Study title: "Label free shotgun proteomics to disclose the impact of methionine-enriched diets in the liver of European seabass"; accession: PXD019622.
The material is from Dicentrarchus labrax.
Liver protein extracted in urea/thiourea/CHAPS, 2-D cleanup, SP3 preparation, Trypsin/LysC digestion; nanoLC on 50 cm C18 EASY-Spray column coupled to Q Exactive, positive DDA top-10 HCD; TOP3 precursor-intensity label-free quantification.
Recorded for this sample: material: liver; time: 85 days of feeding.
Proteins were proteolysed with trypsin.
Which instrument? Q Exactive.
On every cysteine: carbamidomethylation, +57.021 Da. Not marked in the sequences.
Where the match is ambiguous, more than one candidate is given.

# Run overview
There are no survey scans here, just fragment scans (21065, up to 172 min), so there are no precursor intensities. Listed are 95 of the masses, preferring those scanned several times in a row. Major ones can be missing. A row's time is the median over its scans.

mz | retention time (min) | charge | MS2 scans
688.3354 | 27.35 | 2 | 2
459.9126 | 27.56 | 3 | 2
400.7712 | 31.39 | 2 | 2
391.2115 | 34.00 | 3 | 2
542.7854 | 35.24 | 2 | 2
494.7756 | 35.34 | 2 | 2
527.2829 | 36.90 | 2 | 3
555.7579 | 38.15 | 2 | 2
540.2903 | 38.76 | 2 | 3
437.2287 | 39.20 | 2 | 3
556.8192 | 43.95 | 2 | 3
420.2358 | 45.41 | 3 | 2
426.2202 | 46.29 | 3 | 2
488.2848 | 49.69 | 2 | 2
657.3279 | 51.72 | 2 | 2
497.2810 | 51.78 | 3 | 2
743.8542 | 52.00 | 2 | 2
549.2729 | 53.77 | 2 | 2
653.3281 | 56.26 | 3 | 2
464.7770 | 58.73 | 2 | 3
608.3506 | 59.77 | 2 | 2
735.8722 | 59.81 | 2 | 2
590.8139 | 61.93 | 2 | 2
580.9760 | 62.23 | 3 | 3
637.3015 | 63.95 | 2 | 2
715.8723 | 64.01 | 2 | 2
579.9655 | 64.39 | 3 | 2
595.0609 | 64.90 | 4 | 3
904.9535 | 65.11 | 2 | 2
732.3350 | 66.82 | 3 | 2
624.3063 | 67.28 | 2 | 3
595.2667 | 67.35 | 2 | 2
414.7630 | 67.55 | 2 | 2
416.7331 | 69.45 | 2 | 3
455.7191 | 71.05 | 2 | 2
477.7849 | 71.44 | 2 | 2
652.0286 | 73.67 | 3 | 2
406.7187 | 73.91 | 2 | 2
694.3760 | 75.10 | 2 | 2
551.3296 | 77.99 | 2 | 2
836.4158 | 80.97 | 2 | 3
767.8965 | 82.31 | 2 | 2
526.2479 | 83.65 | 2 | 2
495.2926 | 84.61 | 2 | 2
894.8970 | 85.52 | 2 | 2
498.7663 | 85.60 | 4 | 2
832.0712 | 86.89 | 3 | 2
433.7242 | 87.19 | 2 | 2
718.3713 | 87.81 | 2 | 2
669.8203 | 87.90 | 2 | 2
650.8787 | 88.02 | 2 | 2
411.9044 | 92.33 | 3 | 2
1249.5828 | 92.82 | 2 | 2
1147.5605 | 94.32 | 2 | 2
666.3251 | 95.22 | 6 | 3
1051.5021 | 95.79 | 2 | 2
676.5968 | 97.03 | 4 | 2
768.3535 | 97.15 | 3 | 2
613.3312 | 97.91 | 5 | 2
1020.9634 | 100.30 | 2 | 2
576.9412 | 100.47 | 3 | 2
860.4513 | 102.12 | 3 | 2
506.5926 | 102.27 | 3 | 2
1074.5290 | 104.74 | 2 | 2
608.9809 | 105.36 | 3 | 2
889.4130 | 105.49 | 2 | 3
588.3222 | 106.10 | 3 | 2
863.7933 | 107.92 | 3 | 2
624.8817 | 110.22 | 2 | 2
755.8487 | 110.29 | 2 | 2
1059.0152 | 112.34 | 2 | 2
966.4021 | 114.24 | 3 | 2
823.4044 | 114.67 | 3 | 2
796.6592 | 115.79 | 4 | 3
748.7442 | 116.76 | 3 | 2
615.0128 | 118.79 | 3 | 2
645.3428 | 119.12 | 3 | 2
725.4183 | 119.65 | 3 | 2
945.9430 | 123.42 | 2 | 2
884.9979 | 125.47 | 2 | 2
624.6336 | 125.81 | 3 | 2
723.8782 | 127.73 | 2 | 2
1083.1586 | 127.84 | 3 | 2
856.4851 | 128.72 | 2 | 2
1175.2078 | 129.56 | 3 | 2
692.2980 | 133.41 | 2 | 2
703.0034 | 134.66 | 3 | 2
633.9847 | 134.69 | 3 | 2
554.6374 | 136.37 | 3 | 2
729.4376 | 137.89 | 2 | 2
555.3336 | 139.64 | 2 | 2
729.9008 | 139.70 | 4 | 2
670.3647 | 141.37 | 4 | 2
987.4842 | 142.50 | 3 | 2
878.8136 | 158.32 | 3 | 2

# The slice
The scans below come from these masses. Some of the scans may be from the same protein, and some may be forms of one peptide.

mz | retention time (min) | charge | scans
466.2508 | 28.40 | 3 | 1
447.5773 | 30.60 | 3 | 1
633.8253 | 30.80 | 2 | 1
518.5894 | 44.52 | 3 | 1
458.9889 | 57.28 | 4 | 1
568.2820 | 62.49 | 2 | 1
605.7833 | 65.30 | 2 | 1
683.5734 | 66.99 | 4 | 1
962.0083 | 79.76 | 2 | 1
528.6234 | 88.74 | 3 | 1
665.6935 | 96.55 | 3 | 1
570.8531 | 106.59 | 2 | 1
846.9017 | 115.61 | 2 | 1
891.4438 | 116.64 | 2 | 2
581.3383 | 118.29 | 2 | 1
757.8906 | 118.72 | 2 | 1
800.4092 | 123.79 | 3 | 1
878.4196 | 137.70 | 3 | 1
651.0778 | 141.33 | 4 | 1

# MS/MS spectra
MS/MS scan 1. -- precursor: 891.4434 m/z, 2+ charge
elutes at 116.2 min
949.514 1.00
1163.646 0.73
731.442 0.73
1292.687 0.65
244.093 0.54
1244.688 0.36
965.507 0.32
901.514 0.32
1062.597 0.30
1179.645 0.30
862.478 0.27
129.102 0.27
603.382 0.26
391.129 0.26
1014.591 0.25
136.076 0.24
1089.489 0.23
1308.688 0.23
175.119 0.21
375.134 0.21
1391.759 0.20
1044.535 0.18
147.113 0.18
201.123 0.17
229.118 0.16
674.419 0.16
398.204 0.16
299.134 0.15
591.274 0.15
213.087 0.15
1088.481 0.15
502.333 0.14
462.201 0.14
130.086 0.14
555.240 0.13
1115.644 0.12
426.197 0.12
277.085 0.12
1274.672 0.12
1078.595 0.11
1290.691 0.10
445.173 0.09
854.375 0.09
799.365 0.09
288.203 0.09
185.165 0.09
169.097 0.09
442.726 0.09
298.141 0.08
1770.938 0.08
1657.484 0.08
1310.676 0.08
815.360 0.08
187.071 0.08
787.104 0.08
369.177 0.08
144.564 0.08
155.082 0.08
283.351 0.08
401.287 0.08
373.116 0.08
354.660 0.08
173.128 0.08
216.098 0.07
Candidate: no peptide assigned

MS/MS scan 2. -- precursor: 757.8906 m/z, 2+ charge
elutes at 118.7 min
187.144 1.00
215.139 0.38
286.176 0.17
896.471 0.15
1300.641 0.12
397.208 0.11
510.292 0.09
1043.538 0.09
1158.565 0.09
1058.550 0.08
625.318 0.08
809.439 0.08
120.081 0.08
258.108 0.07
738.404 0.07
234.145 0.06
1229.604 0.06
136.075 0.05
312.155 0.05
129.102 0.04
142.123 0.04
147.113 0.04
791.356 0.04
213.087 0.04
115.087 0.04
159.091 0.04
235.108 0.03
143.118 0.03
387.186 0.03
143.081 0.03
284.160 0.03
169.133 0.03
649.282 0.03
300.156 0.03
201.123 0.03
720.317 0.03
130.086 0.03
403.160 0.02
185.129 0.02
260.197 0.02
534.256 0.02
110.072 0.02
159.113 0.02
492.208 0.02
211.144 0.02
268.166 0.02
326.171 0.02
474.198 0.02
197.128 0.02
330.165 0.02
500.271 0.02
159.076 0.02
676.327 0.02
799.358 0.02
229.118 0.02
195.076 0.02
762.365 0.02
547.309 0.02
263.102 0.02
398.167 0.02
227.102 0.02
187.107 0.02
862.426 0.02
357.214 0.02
Candidate: TIAADFSALDIYSK (99%)
Labelled peaks: 147.113 (y1), 234.145 (y2), 397.208 (y3), 510.292 (y4), 625.318 (y5), 738.404 (y6), 809.439 (y7), 896.471 (y8), 1043.538 (y9), 1158.565 (y10), 1229.604 (y11), 1300.641 (y12), 215.139 (b2), 286.176 (b3), 357.214 (b4), 129.102 (y1-H2O), 130.086 (y1-NH3), 197.128 (b2-H2O), 268.166 (b3-H2O), 187.144 (a2), 115.087 (int AA-CO), 143.081 (int AA), 159.076 (int SA), 185.129 (int IA), 201.123 (int LD-CO), 229.118 (int LD), 235.108 (int FS), 258.108 (int AAD), 263.102 (int DF), 300.156 (int ALD), 387.186 (int SALD), 120.081 (imm. F), 136.075 (imm. Y)

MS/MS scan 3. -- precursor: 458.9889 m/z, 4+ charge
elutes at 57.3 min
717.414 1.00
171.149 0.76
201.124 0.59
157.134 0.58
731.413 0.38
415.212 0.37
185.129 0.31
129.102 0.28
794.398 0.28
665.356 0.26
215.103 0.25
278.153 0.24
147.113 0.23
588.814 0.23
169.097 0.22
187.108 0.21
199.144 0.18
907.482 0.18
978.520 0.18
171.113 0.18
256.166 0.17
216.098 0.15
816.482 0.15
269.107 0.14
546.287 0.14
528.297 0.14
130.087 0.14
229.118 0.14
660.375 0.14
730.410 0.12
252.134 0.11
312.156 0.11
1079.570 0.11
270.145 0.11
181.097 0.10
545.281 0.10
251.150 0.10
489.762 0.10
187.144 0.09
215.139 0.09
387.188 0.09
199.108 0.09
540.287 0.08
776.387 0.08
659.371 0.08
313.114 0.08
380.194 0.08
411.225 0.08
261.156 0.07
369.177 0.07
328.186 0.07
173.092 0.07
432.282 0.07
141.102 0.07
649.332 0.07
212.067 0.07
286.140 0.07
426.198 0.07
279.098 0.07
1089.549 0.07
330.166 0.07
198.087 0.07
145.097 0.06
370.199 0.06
Candidate: VDLTNNPTAIEHIHMK (99%)
Labelled peaks: 147.113 (y1), 278.153 (y2), 415.212 (y3), 528.297 (y4), 665.356 (y5), 794.398 (y6), 907.482 (y7), 978.520 (y8), 489.762 (y8^2), 1079.570 (y9), 540.287 (y9^2), 588.814 (y10^2), 215.103 (b2), 328.186 (b3), 129.102 (y1-H2O), 130.087 (y1-NH3), 776.387 (y6-H2O), 411.225 (b4-H2O), 187.108 (a2), 252.134 (int PTA-H2O), 270.145 (int PTA), 312.156 (int DLT-H2O), 330.166 (int DLT), 380.194 (int IEH), 649.332 (int PTAIEH)

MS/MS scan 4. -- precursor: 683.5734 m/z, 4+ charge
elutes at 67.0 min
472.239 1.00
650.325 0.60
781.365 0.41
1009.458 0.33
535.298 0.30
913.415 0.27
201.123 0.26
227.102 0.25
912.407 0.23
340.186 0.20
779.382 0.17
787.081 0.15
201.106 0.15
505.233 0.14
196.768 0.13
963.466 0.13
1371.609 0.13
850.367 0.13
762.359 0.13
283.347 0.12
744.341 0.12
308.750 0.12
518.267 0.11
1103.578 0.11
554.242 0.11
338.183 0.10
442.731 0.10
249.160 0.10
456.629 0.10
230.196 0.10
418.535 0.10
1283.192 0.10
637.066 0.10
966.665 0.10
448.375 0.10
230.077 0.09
Candidate: SIPLHNETQRPCTSTPMMDNFVR (90%)
Labelled peaks: 535.298 (y4), 650.325 (y5), 781.365 (y6), 912.407 (y7), 1009.458 (y8), 505.233 (y8^2), 201.123 (b2), 518.267 (y4-NH3)

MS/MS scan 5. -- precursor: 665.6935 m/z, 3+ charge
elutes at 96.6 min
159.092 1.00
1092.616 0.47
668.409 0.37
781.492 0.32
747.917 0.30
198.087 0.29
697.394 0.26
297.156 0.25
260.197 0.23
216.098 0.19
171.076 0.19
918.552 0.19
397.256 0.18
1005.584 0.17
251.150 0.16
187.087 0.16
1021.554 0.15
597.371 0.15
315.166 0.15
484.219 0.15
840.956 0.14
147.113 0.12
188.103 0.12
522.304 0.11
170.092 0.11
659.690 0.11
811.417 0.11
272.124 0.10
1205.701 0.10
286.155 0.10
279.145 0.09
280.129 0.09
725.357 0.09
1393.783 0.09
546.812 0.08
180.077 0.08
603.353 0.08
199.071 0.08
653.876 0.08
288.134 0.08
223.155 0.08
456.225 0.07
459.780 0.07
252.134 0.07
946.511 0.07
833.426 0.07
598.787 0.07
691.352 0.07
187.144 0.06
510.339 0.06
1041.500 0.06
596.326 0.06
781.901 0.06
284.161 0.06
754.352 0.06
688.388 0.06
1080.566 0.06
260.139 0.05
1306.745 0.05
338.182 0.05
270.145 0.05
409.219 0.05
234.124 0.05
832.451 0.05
Candidate: QSVWTSTISSHLASLHLK (99%)
Labelled peaks: 147.113 (y1), 260.197 (y2), 397.256 (y3), 510.339 (y4), 597.371 (y5), 668.409 (y6), 781.492 (y7), 918.552 (y8), 459.780 (y8^2), 1005.584 (y9), 1092.616 (y10), 546.812 (y10^2), 1205.701 (y11), 603.353 (y11^2), 1306.745 (y12), 653.876 (y12^2), 1393.783 (y13), 697.394 (y13^2), 747.917 (y14^2), 840.956 (y15^2), 216.098 (b2), 315.166 (b3), 688.388 (y13-H2O^2), 832.451 (y15-NH3^2), 198.087 (b2-H2O), 199.071 (b2-NH3), 297.156 (b3-H2O), 484.219 (b4-NH3), 598.787 (b11-H2O^2), 188.103 (a2), 659.690 (p-H2O^3), 223.155 (int HL-CO), 251.150 (int HL), 260.139 (int WT-CO), 286.155 (int VW), 288.134 (int WT), 338.182 (int SHL), 409.219 (int SHLA), 159.092 (imm. W)

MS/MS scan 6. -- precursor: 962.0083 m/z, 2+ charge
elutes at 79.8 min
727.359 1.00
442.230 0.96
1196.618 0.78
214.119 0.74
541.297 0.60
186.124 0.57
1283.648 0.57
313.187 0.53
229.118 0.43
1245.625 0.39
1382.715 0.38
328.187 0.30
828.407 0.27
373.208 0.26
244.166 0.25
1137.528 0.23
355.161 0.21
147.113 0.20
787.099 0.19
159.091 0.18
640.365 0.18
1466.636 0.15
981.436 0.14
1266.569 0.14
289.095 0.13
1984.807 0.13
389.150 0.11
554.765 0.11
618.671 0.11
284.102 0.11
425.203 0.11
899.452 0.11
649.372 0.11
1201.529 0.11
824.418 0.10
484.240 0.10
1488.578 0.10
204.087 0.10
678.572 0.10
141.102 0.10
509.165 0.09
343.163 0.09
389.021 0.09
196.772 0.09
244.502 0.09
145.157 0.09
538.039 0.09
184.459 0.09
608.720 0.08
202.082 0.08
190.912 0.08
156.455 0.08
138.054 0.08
Candidate: NVVEVVSPSLATPEQPEK (99%)
Labelled peaks: 147.113 (y1), 373.208 (y3), 727.359 (y6), 828.407 (y7), 899.452 (y8), 1196.618 (y11), 1283.648 (y12), 1382.715 (y13), 214.119 (b2), 313.187 (b3), 442.230 (b4), 541.297 (b5), 640.365 (b6), 484.240 (y4-NH3), 425.203 (b4-NH3), 186.124 (a2), 229.118 (int VE), 328.187 (int VVE), 355.161 (int PEQ)

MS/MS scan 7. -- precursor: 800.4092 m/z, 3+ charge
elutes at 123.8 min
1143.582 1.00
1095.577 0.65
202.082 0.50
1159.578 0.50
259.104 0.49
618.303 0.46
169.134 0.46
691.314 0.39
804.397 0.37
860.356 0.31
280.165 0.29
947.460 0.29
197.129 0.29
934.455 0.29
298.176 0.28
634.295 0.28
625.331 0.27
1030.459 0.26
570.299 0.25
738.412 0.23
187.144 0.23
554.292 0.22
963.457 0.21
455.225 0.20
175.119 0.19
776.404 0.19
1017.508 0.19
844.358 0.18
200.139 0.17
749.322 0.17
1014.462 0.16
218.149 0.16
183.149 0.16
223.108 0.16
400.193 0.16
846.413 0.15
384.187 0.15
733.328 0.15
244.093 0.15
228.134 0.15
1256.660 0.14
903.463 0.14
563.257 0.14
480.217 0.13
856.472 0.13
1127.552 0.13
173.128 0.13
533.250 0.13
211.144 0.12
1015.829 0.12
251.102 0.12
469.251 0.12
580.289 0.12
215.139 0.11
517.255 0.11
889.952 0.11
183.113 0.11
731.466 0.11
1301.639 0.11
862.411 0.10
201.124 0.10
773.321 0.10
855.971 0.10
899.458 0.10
Candidate: NSGMPSGAAAVAILPVTLDTPM[+15.9949]NR (90%); NSGM[+15.9949]PSGAAAVAILPVTLDTPMNR (10%)
Labelled peaks (first sequence): 175.119 (y1), 533.250 (y4), 634.295 (y5), 749.322 (y6), 862.411 (y7), 963.457 (y8), 1159.578 (y10), 580.289 (y10^2), 202.082 (b2), 259.104 (b3), 773.321 (b9), 844.358 (b10), 1014.462 (b12), 1127.552 (b13), 469.251 (y4-CH4SO), 570.299 (y5-CH4SO), 899.458 (y8-CH4SO), 1095.577 (y10-CH4SO), 280.165 (int PVT-H2O), 298.176 (int PVT), 384.187 (int PSGAA), 455.225 (int PSGAAA)

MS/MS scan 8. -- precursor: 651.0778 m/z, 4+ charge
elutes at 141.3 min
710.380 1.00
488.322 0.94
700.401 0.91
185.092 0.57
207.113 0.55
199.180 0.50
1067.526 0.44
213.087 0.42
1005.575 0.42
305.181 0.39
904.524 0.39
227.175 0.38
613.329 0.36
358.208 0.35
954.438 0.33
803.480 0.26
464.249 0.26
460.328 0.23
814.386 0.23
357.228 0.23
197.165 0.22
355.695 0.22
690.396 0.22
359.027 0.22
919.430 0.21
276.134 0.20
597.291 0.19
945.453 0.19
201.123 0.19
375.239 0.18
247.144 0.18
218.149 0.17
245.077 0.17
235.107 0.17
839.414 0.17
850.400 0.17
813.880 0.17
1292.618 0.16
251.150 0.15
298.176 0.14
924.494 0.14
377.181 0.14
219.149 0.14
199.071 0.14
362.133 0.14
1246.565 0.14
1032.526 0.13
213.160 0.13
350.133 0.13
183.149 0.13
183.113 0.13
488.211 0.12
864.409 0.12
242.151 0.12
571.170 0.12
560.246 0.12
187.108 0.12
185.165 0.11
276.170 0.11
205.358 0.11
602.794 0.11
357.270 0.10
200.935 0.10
Candidate: KFVIPDFQSFTSHIDELYESAK (99%)
Labelled peaks: 218.149 (y2), 305.181 (y3), 597.291 (y5), 839.414 (y7), 954.438 (y8), 1067.526 (y9), 602.794 (y10^2), 813.880 (y14^2), 276.170 (b2), 375.239 (b3), 488.322 (b4), 700.401 (b6), 201.123 (y2-NH3), 357.228 (b3-H2O), 358.208 (b3-NH3), 460.328 (a4), 488.211 (int PDFQ), 814.386 (y14^2+i)

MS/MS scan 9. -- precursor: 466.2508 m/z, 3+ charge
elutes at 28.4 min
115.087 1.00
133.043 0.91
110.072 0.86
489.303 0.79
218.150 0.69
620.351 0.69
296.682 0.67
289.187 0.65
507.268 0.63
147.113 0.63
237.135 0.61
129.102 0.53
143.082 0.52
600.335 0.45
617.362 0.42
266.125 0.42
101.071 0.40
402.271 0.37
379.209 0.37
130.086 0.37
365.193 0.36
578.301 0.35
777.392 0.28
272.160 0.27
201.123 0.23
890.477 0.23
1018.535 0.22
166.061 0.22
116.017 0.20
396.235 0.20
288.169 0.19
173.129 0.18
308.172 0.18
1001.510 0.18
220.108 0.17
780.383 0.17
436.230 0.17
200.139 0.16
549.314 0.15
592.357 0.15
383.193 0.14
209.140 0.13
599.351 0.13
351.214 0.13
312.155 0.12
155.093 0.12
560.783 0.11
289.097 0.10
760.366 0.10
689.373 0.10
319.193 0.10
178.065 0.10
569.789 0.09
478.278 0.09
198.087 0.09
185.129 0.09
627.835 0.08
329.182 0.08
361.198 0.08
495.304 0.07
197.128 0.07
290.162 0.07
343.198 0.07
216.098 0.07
Candidate: AAVHQLCQSLAAK (99%)
Labelled peaks: 147.113 (y1), 218.150 (y2), 289.187 (y3), 402.271 (y4), 489.303 (y5), 617.362 (y6), 777.392 (y7), 890.477 (y8), 1018.535 (y9), 578.301 (y10^2), 627.835 (y11^2), 143.082 (b2), 379.209 (b4), 507.268 (b5), 620.351 (b6), 780.383 (b7), 129.102 (y1-H2O), 130.086 (y1-NH3), 200.139 (y2-H2O), 201.123 (y2-NH3), 272.160 (y3-NH3), 599.351 (y6-H2O), 600.335 (y6-NH3), 760.366 (y7-NH3), 1001.510 (y9-NH3), 569.789 (y10-NH3^2), 361.198 (b4-H2O), 115.087 (a2), 351.214 (a4), 592.357 (a6), 185.129 (int LA), 198.087 (int QS-H2O), 209.140 (int VH-CO), 216.098 (int QS), 237.135 (int VH), 266.125 (int HQ), 289.097 (int CQ), 308.172 (int AVH), 329.182 (int QSL), 343.198 (int SLAA), 365.193 (int VHQ), 436.230 (int AVHQ), 478.278 (int VHQL), 101.071 (imm. Q), 110.072 (imm. H), 133.043 (imm. C(cam))

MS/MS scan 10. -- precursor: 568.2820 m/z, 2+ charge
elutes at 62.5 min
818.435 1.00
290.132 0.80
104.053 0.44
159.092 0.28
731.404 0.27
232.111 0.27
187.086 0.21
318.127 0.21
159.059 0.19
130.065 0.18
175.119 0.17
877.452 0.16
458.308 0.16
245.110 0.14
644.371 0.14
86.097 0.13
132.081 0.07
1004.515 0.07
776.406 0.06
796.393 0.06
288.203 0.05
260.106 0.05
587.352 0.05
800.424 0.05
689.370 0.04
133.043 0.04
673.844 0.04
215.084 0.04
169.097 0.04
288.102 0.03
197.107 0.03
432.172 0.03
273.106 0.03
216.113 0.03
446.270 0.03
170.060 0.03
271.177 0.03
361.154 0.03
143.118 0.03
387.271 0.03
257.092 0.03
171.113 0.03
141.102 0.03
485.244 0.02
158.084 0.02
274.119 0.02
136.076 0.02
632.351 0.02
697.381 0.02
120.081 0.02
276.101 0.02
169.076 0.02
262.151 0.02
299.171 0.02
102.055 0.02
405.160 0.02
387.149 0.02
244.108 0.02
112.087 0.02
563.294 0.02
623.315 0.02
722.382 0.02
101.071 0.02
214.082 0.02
Candidate: MWSSGEAVLR (99%)
Labelled peaks: 175.119 (y1), 288.203 (y2), 387.271 (y3), 458.308 (y4), 587.352 (y5), 644.371 (y6), 731.404 (y7), 818.435 (y8), 1004.515 (y9), 318.127 (b2), 405.160 (b3), 271.177 (y2-NH3), 800.424 (y8-H2O), 387.149 (b3-H2O), 290.132 (a2), 143.118 (int AV-CO), 171.113 (int AV), 274.119 (int WS), 86.097 (imm. L/I), 102.055 (imm. E), 104.053 (imm. M), 112.087 (imm. R-NH3), 159.092 (imm. W)

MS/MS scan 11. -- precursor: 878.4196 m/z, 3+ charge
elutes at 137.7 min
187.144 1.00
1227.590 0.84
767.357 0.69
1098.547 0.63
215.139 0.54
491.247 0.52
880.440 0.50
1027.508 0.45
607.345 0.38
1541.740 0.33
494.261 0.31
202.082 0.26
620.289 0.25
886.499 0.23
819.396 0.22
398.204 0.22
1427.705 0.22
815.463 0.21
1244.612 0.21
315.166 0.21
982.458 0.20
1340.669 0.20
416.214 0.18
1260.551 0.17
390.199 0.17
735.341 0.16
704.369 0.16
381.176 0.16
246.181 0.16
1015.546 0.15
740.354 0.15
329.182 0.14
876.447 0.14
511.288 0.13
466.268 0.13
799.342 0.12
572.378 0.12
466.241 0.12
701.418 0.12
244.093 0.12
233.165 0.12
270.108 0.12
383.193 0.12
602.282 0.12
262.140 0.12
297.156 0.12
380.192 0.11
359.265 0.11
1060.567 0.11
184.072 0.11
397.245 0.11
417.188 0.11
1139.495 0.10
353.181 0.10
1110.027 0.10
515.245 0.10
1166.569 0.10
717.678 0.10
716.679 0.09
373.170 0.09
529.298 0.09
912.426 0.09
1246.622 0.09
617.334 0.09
Candidate: SNGWWVASIDMAANDEANENVIVK (90%)
Labelled peaks: 246.181 (y2), 359.265 (y3), 572.378 (y5), 701.418 (y6), 815.463 (y7), 886.499 (y8), 1015.546 (y9), 1244.612 (y11), 202.082 (b2), 1227.590 (y11-NH3), 184.072 (b2-H2O)
Looks chimeric with: TLNSLEAFIFETQDK [z=2] - 215.139 (b2), 262.140 (y2), 329.182 (b3), 390.199 (y3), 416.214 (b4), 491.247 (y4), 529.298 (b5), 620.289 (y5), 767.357 (y6), 876.447 (b8), 880.440 (y7), 1027.508 (y8), 1098.547 (y9), 1340.669 (y11), 1427.705 (y12), 1541.740 (y13)

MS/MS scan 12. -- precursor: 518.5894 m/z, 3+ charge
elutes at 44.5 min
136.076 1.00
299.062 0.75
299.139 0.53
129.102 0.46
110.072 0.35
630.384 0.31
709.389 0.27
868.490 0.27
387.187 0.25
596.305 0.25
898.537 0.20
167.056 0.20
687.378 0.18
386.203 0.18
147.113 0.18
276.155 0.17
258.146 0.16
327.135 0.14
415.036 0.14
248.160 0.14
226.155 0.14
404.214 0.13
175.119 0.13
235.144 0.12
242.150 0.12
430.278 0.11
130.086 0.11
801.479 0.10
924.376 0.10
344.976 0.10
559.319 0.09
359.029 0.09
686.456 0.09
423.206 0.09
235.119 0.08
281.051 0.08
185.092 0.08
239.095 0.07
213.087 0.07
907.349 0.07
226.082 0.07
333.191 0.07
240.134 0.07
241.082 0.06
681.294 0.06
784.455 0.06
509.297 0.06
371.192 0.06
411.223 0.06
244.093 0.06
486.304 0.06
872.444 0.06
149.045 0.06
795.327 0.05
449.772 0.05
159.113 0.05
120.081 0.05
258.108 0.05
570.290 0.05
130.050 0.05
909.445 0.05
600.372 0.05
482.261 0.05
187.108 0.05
Candidate: KYMEENELLQEK (99%)
Labelled peaks: 147.113 (y1), 276.155 (y2), 404.214 (y3), 630.384 (y5), 423.206 (b3), 681.294 (b5), 795.327 (b6), 924.376 (b7), 129.102 (y1-H2O), 130.086 (y1-NH3), 258.146 (y2-H2O), 386.203 (y3-H2O), 387.187 (y3-NH3), 907.349 (b7-NH3), 371.192 (int LQE), 136.076 (imm. Y)

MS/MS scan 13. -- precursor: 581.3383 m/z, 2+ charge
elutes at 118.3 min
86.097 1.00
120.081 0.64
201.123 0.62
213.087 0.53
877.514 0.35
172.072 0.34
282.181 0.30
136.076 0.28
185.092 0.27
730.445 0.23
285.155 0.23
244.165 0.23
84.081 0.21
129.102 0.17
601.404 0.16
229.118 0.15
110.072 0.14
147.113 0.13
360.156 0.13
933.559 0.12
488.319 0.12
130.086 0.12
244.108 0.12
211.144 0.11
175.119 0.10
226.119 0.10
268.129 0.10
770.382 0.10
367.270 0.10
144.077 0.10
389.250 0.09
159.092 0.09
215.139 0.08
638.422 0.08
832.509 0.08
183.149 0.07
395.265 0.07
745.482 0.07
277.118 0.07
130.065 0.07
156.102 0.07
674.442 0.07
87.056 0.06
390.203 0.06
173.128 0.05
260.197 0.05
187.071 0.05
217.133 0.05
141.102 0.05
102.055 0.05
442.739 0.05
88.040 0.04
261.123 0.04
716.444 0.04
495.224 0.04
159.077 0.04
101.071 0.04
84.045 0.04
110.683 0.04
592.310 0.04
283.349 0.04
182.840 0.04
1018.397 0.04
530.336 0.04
Candidate: NGLFELVITR (90%)
Labelled peaks: 175.119 (y1), 389.250 (y3), 488.319 (y4), 601.404 (y5), 730.445 (y6), 877.514 (y7), 172.072 (b2), 285.155 (b3), 268.129 (b3-NH3), 87.056 (a1), 144.077 (a2), 390.203 (int LFE), 84.045 (imm. E-H2O), 86.097 (imm. L/I), 102.055 (imm. E), 120.081 (imm. F)

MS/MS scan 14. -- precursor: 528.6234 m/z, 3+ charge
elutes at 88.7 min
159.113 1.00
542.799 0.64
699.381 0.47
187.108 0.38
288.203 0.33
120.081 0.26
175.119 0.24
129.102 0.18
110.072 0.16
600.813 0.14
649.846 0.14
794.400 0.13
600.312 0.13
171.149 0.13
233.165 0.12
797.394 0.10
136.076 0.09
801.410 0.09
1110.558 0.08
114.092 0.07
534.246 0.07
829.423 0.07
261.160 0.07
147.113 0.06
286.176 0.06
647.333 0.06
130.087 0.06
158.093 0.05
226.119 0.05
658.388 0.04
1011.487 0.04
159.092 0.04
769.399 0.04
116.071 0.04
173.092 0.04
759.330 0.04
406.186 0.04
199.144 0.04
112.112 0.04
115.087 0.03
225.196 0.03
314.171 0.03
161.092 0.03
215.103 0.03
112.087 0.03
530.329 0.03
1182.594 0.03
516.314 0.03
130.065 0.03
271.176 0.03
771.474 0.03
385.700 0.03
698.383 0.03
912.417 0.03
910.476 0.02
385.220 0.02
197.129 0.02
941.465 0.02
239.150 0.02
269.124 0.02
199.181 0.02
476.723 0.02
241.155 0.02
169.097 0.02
Candidate: SVVVDVREPWELR (99%)
Labelled peaks: 175.119 (y1), 288.203 (y2), 829.423 (y6), 542.799 (y8^2), 600.312 (y9^2), 649.846 (y10^2), 699.381 (y11^2), 187.108 (b2), 286.176 (b3), 158.093 (y1-NH3), 271.176 (y2-NH3), 1182.594 (y9-NH3), 169.097 (b2-H2O), 159.113 (a2), 171.149 (int VV-CO), 199.144 (int VV), 215.103 (int VD), 314.171 (int VVD), 385.220 (int VRE), 112.087 (imm. R-NH3), 159.092 (imm. W), 600.813 (y9^2+i)

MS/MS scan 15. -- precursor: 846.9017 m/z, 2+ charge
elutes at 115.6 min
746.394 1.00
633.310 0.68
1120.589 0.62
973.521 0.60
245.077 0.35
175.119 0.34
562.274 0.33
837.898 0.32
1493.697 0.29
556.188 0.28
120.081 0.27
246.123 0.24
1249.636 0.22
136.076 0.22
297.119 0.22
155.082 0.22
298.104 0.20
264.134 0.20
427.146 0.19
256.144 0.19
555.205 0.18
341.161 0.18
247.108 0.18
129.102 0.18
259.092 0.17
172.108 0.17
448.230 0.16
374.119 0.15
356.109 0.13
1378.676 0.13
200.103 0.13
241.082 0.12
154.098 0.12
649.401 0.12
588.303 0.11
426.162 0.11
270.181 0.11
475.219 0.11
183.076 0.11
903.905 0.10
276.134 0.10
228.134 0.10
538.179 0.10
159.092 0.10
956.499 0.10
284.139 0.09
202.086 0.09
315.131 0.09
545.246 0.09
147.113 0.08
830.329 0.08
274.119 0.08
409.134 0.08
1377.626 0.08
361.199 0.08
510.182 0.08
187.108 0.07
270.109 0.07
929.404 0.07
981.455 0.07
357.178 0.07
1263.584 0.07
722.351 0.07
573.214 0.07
Candidate: QADEEFQVLANSWR (99%)
Labelled peaks: 175.119 (y1), 361.199 (y2), 448.230 (y3), 562.274 (y4), 633.310 (y5), 746.394 (y6), 973.521 (y8), 1120.589 (y9), 1249.636 (y10), 1378.676 (y11), 1493.697 (y12), 200.103 (b2), 315.131 (b3), 573.214 (b5), 545.246 (y4-NH3), 956.499 (y8-NH3), 183.076 (b2-NH3), 297.119 (b3-H2O), 298.104 (b3-NH3), 426.162 (b4-H2O), 427.146 (b4-NH3), 555.205 (b5-H2O), 556.188 (b5-NH3), 830.329 (b7-H2O), 929.404 (b8-H2O), 172.108 (a2), 837.898 (p-H2O^2), 228.134 (int QV), 241.082 (int EE-H2O), 245.077 (int DE), 246.123 (int SW-CO), 259.092 (int EE), 274.119 (int SW), 276.134 (int FQ), 356.109 (int DEE-H2O), 374.119 (int DEE), 120.081 (imm. F), 159.092 (imm. W)

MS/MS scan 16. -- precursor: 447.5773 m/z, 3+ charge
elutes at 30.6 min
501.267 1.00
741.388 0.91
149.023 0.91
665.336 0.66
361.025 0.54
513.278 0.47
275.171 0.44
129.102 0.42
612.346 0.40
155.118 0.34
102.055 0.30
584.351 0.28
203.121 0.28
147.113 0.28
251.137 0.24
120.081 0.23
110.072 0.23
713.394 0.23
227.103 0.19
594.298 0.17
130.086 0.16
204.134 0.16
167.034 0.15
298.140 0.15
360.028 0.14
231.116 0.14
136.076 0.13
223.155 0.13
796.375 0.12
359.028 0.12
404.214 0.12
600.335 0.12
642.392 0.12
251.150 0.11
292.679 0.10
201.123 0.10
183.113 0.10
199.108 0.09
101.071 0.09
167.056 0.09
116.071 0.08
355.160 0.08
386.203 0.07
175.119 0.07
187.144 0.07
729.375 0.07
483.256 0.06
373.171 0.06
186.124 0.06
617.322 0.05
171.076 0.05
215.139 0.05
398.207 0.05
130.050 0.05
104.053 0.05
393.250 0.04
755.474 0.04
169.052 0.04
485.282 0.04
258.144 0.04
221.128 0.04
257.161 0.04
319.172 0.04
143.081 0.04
Candidate: LRDAGVEVPEAGK (99%)
Labelled peaks: 147.113 (y1), 204.134 (y2), 275.171 (y3), 404.214 (y4), 501.267 (y5), 251.137 (y5^2), 600.335 (y6), 729.375 (y7), 513.278 (b5), 612.346 (b6), 741.388 (b7), 129.102 (y1-H2O), 130.086 (y1-NH3), 186.124 (y2-H2O), 257.161 (y3-H2O), 258.144 (y3-NH3), 386.203 (y4-H2O), 483.256 (y5-H2O), 485.282 (a5), 584.351 (a6), 713.394 (a7), 298.140 (int PEA), 355.160 (int PEAG), 102.055 (imm. E)

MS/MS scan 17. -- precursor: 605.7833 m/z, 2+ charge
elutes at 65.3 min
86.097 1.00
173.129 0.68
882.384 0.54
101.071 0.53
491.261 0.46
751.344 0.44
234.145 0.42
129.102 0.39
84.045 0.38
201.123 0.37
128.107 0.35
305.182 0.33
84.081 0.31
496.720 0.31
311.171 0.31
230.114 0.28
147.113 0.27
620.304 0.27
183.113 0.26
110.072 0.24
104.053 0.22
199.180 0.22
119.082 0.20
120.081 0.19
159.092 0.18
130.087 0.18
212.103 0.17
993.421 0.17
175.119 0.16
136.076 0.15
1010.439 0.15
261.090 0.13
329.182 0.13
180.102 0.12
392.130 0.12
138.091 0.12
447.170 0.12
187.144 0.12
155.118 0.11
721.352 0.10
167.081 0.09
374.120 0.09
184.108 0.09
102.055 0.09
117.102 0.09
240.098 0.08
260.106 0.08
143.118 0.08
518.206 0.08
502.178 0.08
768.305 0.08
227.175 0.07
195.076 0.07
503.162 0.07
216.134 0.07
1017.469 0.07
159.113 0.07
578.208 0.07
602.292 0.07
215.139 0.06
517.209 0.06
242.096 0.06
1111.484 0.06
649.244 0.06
Candidate: VTQMMEWASK (99%)
Labelled peaks: 147.113 (y1), 234.145 (y2), 305.182 (y3), 491.261 (y4), 620.304 (y5), 751.344 (y6), 882.384 (y7), 1010.439 (y8), 1111.484 (y9), 201.123 (b2), 329.182 (b3), 129.102 (y1-H2O), 130.087 (y1-NH3), 216.134 (y2-H2O), 602.292 (y5-H2O), 993.421 (y8-NH3), 496.720 (y8-H2O^2), 183.113 (b2-H2O), 311.171 (b3-H2O), 173.129 (a2), 212.103 (int TQ-H2O), 230.114 (int TQ), 260.106 (int QM), 261.090 (int ME), 374.120 (int MME-H2O), 392.130 (int MME), 447.170 (int MEW), 518.206 (int MEWA), 578.208 (int MMEW), 84.045 (imm. E-H2O), 84.081 (imm. K-NH3), 101.071 (imm. Q), 102.055 (imm. E), 104.053 (imm. M), 159.092 (imm. W)

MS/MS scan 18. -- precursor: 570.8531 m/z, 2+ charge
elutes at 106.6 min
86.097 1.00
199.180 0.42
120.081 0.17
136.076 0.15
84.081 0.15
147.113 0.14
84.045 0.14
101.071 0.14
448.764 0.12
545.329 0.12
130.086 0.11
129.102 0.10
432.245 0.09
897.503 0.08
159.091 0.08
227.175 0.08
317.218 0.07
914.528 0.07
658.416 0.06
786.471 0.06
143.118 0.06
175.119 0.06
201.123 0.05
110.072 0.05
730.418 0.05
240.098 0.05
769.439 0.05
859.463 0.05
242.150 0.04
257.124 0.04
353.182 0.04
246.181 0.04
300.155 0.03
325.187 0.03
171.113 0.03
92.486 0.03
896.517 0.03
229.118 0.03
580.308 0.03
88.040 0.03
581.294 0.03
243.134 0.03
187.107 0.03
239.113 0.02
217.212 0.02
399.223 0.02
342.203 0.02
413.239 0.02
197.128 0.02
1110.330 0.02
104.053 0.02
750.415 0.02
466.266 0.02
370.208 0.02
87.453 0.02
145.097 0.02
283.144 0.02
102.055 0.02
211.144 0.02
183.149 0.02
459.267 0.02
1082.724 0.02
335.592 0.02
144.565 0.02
Candidate: LIQQILDAVK (99%)
Labelled peaks: 147.113 (y1), 246.181 (y2), 317.218 (y3), 432.245 (y4), 545.329 (y5), 658.416 (y6), 786.471 (y7), 914.528 (y8), 227.175 (b2), 129.102 (y1-H2O), 130.086 (y1-NH3), 769.439 (y7-NH3), 896.517 (y8-H2O), 897.503 (y8-NH3), 448.764 (y8-H2O^2), 466.266 (b4-NH3), 199.180 (a2), 143.118 (int AV-CO), 171.113 (int AV), 201.123 (int LD-CO), 229.118 (int LD), 242.150 (int IQ), 257.124 (int QQ), 300.155 (int LDA), 342.203 (int ILD), 370.208 (int IQQ), 399.223 (int LDAV), 413.239 (int ILDA), 84.045 (imm. Q-NH3), 84.081 (imm. K-NH3), 86.097 (imm. L/I), 88.040 (imm. D), 101.071 (imm. Q)

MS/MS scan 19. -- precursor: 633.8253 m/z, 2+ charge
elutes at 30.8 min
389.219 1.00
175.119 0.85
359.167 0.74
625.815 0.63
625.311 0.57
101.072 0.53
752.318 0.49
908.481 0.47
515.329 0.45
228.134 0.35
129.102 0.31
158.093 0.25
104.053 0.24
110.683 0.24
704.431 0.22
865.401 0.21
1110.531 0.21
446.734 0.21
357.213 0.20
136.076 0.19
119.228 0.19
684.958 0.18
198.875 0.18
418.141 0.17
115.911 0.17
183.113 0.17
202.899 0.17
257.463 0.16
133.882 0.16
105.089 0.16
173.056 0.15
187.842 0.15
Candidate: RSDTYELQVR (99%)
Labelled peaks: 175.119 (y1), 515.329 (y4), 908.481 (y7), 1110.531 (y9), 359.167 (b3), 752.318 (b6), 865.401 (b7), 158.093 (y1-NH3), 625.311 (p-NH3^2), 228.134 (int QV), 101.072 (imm. Q), 136.076 (imm. Y), 625.815 (p-NH3^2+i)

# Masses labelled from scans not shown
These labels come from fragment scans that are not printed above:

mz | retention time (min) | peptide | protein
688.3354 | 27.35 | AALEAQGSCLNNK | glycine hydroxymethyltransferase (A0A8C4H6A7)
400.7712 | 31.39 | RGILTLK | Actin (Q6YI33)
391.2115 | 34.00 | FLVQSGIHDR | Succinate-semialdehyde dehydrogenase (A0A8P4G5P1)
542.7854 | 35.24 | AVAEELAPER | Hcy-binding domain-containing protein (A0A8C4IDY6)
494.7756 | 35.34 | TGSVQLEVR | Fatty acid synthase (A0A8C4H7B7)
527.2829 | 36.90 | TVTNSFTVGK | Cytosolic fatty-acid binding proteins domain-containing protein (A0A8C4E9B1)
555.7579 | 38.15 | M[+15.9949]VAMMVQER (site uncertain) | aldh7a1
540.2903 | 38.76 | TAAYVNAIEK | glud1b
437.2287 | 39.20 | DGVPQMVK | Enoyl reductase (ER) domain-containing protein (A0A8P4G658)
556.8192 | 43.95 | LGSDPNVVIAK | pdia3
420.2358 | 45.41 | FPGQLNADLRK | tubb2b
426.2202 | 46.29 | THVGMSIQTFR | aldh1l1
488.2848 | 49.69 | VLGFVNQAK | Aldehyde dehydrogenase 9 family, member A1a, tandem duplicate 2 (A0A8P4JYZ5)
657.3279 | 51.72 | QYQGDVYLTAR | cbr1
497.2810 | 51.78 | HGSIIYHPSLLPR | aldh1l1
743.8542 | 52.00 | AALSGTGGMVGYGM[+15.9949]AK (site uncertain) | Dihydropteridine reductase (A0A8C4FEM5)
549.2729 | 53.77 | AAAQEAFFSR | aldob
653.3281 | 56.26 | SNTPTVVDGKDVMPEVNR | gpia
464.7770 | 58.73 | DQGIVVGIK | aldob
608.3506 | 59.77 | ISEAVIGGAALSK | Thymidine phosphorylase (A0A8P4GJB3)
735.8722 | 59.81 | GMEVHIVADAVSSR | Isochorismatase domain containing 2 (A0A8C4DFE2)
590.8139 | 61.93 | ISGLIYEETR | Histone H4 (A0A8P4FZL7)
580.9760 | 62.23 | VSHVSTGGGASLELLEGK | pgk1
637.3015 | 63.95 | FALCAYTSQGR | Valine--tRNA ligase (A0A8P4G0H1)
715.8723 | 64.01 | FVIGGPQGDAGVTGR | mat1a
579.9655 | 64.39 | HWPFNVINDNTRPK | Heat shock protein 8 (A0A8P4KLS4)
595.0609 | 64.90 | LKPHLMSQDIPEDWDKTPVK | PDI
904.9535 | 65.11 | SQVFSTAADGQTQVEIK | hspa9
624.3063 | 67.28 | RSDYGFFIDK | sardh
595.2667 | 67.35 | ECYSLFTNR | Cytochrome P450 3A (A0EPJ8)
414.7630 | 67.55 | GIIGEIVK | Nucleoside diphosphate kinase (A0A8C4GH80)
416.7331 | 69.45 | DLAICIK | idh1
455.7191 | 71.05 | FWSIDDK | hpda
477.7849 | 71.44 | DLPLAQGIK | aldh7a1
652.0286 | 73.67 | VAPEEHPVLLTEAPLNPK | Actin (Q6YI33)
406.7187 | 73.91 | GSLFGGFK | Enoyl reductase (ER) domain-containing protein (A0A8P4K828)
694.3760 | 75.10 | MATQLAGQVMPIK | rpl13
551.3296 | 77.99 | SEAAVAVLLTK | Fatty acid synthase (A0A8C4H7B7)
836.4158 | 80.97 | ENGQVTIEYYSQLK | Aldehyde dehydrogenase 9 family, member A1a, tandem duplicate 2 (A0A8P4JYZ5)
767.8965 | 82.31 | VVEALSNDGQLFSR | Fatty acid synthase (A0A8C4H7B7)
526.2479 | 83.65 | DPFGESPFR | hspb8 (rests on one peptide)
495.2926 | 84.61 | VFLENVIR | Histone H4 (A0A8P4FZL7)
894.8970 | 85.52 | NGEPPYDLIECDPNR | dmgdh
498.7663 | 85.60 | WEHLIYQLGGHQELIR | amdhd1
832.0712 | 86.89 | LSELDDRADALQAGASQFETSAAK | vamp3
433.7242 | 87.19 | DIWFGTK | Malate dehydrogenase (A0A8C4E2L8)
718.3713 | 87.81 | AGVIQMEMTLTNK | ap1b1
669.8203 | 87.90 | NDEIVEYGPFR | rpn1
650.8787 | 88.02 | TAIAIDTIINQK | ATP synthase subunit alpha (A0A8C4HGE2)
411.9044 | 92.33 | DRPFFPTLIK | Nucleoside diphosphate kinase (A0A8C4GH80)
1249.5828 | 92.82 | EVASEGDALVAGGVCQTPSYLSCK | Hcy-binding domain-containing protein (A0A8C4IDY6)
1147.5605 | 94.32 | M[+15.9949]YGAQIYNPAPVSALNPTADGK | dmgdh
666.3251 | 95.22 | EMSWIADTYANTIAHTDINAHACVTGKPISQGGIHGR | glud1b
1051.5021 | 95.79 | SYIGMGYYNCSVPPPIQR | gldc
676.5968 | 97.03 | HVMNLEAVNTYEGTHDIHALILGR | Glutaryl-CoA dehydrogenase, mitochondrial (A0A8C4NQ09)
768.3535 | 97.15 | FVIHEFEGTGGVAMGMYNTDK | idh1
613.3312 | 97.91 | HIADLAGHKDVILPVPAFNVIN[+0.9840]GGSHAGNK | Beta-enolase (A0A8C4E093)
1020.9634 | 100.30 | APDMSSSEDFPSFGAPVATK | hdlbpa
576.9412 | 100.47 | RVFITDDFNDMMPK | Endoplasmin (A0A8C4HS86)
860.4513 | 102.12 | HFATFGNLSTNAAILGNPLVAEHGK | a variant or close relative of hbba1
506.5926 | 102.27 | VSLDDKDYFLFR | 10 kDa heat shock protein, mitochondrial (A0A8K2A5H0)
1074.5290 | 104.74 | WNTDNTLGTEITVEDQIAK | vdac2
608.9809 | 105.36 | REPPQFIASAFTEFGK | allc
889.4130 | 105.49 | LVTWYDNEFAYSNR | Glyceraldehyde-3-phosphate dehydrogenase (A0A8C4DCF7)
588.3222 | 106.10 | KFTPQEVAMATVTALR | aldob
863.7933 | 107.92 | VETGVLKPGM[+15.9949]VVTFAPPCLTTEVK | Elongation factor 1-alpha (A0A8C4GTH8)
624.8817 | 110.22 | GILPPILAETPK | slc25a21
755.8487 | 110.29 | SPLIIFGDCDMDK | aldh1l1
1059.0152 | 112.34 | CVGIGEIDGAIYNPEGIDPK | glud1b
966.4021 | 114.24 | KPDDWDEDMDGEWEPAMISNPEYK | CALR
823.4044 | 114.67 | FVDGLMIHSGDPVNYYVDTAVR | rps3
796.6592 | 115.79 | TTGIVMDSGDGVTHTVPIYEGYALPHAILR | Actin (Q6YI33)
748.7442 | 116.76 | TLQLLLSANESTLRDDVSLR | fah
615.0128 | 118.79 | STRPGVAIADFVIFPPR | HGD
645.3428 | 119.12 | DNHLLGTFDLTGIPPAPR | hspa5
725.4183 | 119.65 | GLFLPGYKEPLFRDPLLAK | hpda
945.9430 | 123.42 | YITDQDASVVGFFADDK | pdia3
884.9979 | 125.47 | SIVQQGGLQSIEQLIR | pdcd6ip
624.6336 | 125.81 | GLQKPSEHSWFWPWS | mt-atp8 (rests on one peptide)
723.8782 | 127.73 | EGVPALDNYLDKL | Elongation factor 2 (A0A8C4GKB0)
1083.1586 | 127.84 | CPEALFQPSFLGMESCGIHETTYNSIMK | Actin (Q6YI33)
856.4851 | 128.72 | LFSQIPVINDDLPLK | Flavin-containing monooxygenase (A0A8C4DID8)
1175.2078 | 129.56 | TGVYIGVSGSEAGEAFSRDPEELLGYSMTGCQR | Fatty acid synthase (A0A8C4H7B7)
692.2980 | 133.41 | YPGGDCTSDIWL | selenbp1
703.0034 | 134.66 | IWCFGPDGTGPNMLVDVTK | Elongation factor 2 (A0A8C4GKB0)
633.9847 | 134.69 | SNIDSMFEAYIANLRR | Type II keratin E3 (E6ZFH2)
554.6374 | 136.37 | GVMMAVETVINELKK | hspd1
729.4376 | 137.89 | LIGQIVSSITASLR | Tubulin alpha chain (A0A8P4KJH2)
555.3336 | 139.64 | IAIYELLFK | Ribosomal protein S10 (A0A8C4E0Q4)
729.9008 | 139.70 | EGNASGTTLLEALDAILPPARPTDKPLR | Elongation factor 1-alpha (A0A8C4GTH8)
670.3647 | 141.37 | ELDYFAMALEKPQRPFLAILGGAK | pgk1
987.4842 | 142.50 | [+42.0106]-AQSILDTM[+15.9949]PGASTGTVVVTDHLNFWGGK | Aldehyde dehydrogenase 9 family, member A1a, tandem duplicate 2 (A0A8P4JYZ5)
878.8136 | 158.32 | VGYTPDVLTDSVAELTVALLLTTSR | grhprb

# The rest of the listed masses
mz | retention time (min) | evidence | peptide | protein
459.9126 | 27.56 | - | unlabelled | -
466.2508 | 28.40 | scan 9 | AAVHQLCQSLAAK | Dihydropteridine reductase (A0A8C4FEM5)
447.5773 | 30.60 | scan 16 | LRDAGVEVPEAGK | bcap31
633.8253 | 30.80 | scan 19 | RSDTYELQVR | Dolichyl-diphosphooligosaccharide--protein glycosyltransferase subunit MAGT1 (A0A8C4HUA2)
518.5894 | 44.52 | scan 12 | KYMEENELLQEK | bcap31
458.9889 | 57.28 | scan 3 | VDLTNNPTAIEHIHMK | bcap31
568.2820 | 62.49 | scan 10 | MWSSGEAVLR | hsd17b12b
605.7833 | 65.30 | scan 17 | VTQMMEWASK | Dolichyl-diphosphooligosaccharide--protein glycosyltransferase subunit MAGT1 (A0A8C4HUA2)
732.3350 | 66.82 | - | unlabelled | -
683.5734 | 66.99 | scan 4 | SIPLHNETQRPCTSTPMMDNFVR | usp10
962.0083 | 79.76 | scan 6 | NVVEVVSPSLATPEQPEK | usp10
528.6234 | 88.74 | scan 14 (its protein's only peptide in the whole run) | SVVVDVREPWELR | tstd3 (rests on one peptide)
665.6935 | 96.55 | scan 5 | QSVWTSTISSHLASLHLK | Dihydropteridine reductase (A0A8C4FEM5)
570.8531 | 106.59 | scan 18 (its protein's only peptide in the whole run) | LIQQILDAVK | camk1b (rests on one peptide)
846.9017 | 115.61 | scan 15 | QADEEFQVLANSWR | Dolichyl-diphosphooligosaccharide--protein glycosyltransferase subunit MAGT1 (A0A8C4HUA2)
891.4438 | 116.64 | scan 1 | unlabelled | -
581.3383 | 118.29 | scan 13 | NGLFELVITR | Ig-like domain-containing protein (A0A8C4IYC4)
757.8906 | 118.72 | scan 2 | TIAADFSALDIYSK | hsd17b12b
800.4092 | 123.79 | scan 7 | NSGMPSGAAAVAILPVTLDTPM[+15.9949]NR (site uncertain) | Dihydropteridine reductase (A0A8C4FEM5)
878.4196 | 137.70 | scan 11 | SNGWWVASIDMAANDEANENVIVK | Dihydropteridine reductase (A0A8C4FEM5)
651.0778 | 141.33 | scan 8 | KFVIPDFQSFTSHIDELYESAK | glsb

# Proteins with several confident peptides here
- Scans 2 and 10: 2 peptides of Hydroxysteroid (17-beta) dehydrogenase 12b (hsd17b12b, A0A8C4IB38). These scans cover residues 1-10 and 110-123 of its 358 residues.
- Scans 3, 12 and 16: 3 peptides of Endoplasmic reticulum transmembrane protein (bcap31, A0A8P4G088). These scans cover residues 79-94 and 148-172 of its 242 residues.
- Scans 4 and 6: 2 peptides of Ubiquitin carboxyl-terminal hydrolase (usp10, A0A8C4NS74). These scans cover residues 441-458 and 527-549 of its 882 residues.
- Scans 5, 7, 9 and 11: 4 peptides of Dihydropteridine reductase (A0A8C4FEM5). These scans cover residues 26-49, 104-121 and 149-185 of its 237 residues.
- Scans 15, 17 and 19: 3 peptides of Dolichyl-diphosphooligosaccharide--protein glycosyltransferase subunit MAGT1 (LOC127375261, A0A8C4HUA2). These scans cover residues 33-42, 84-97 and 142-151 of its 327 residues.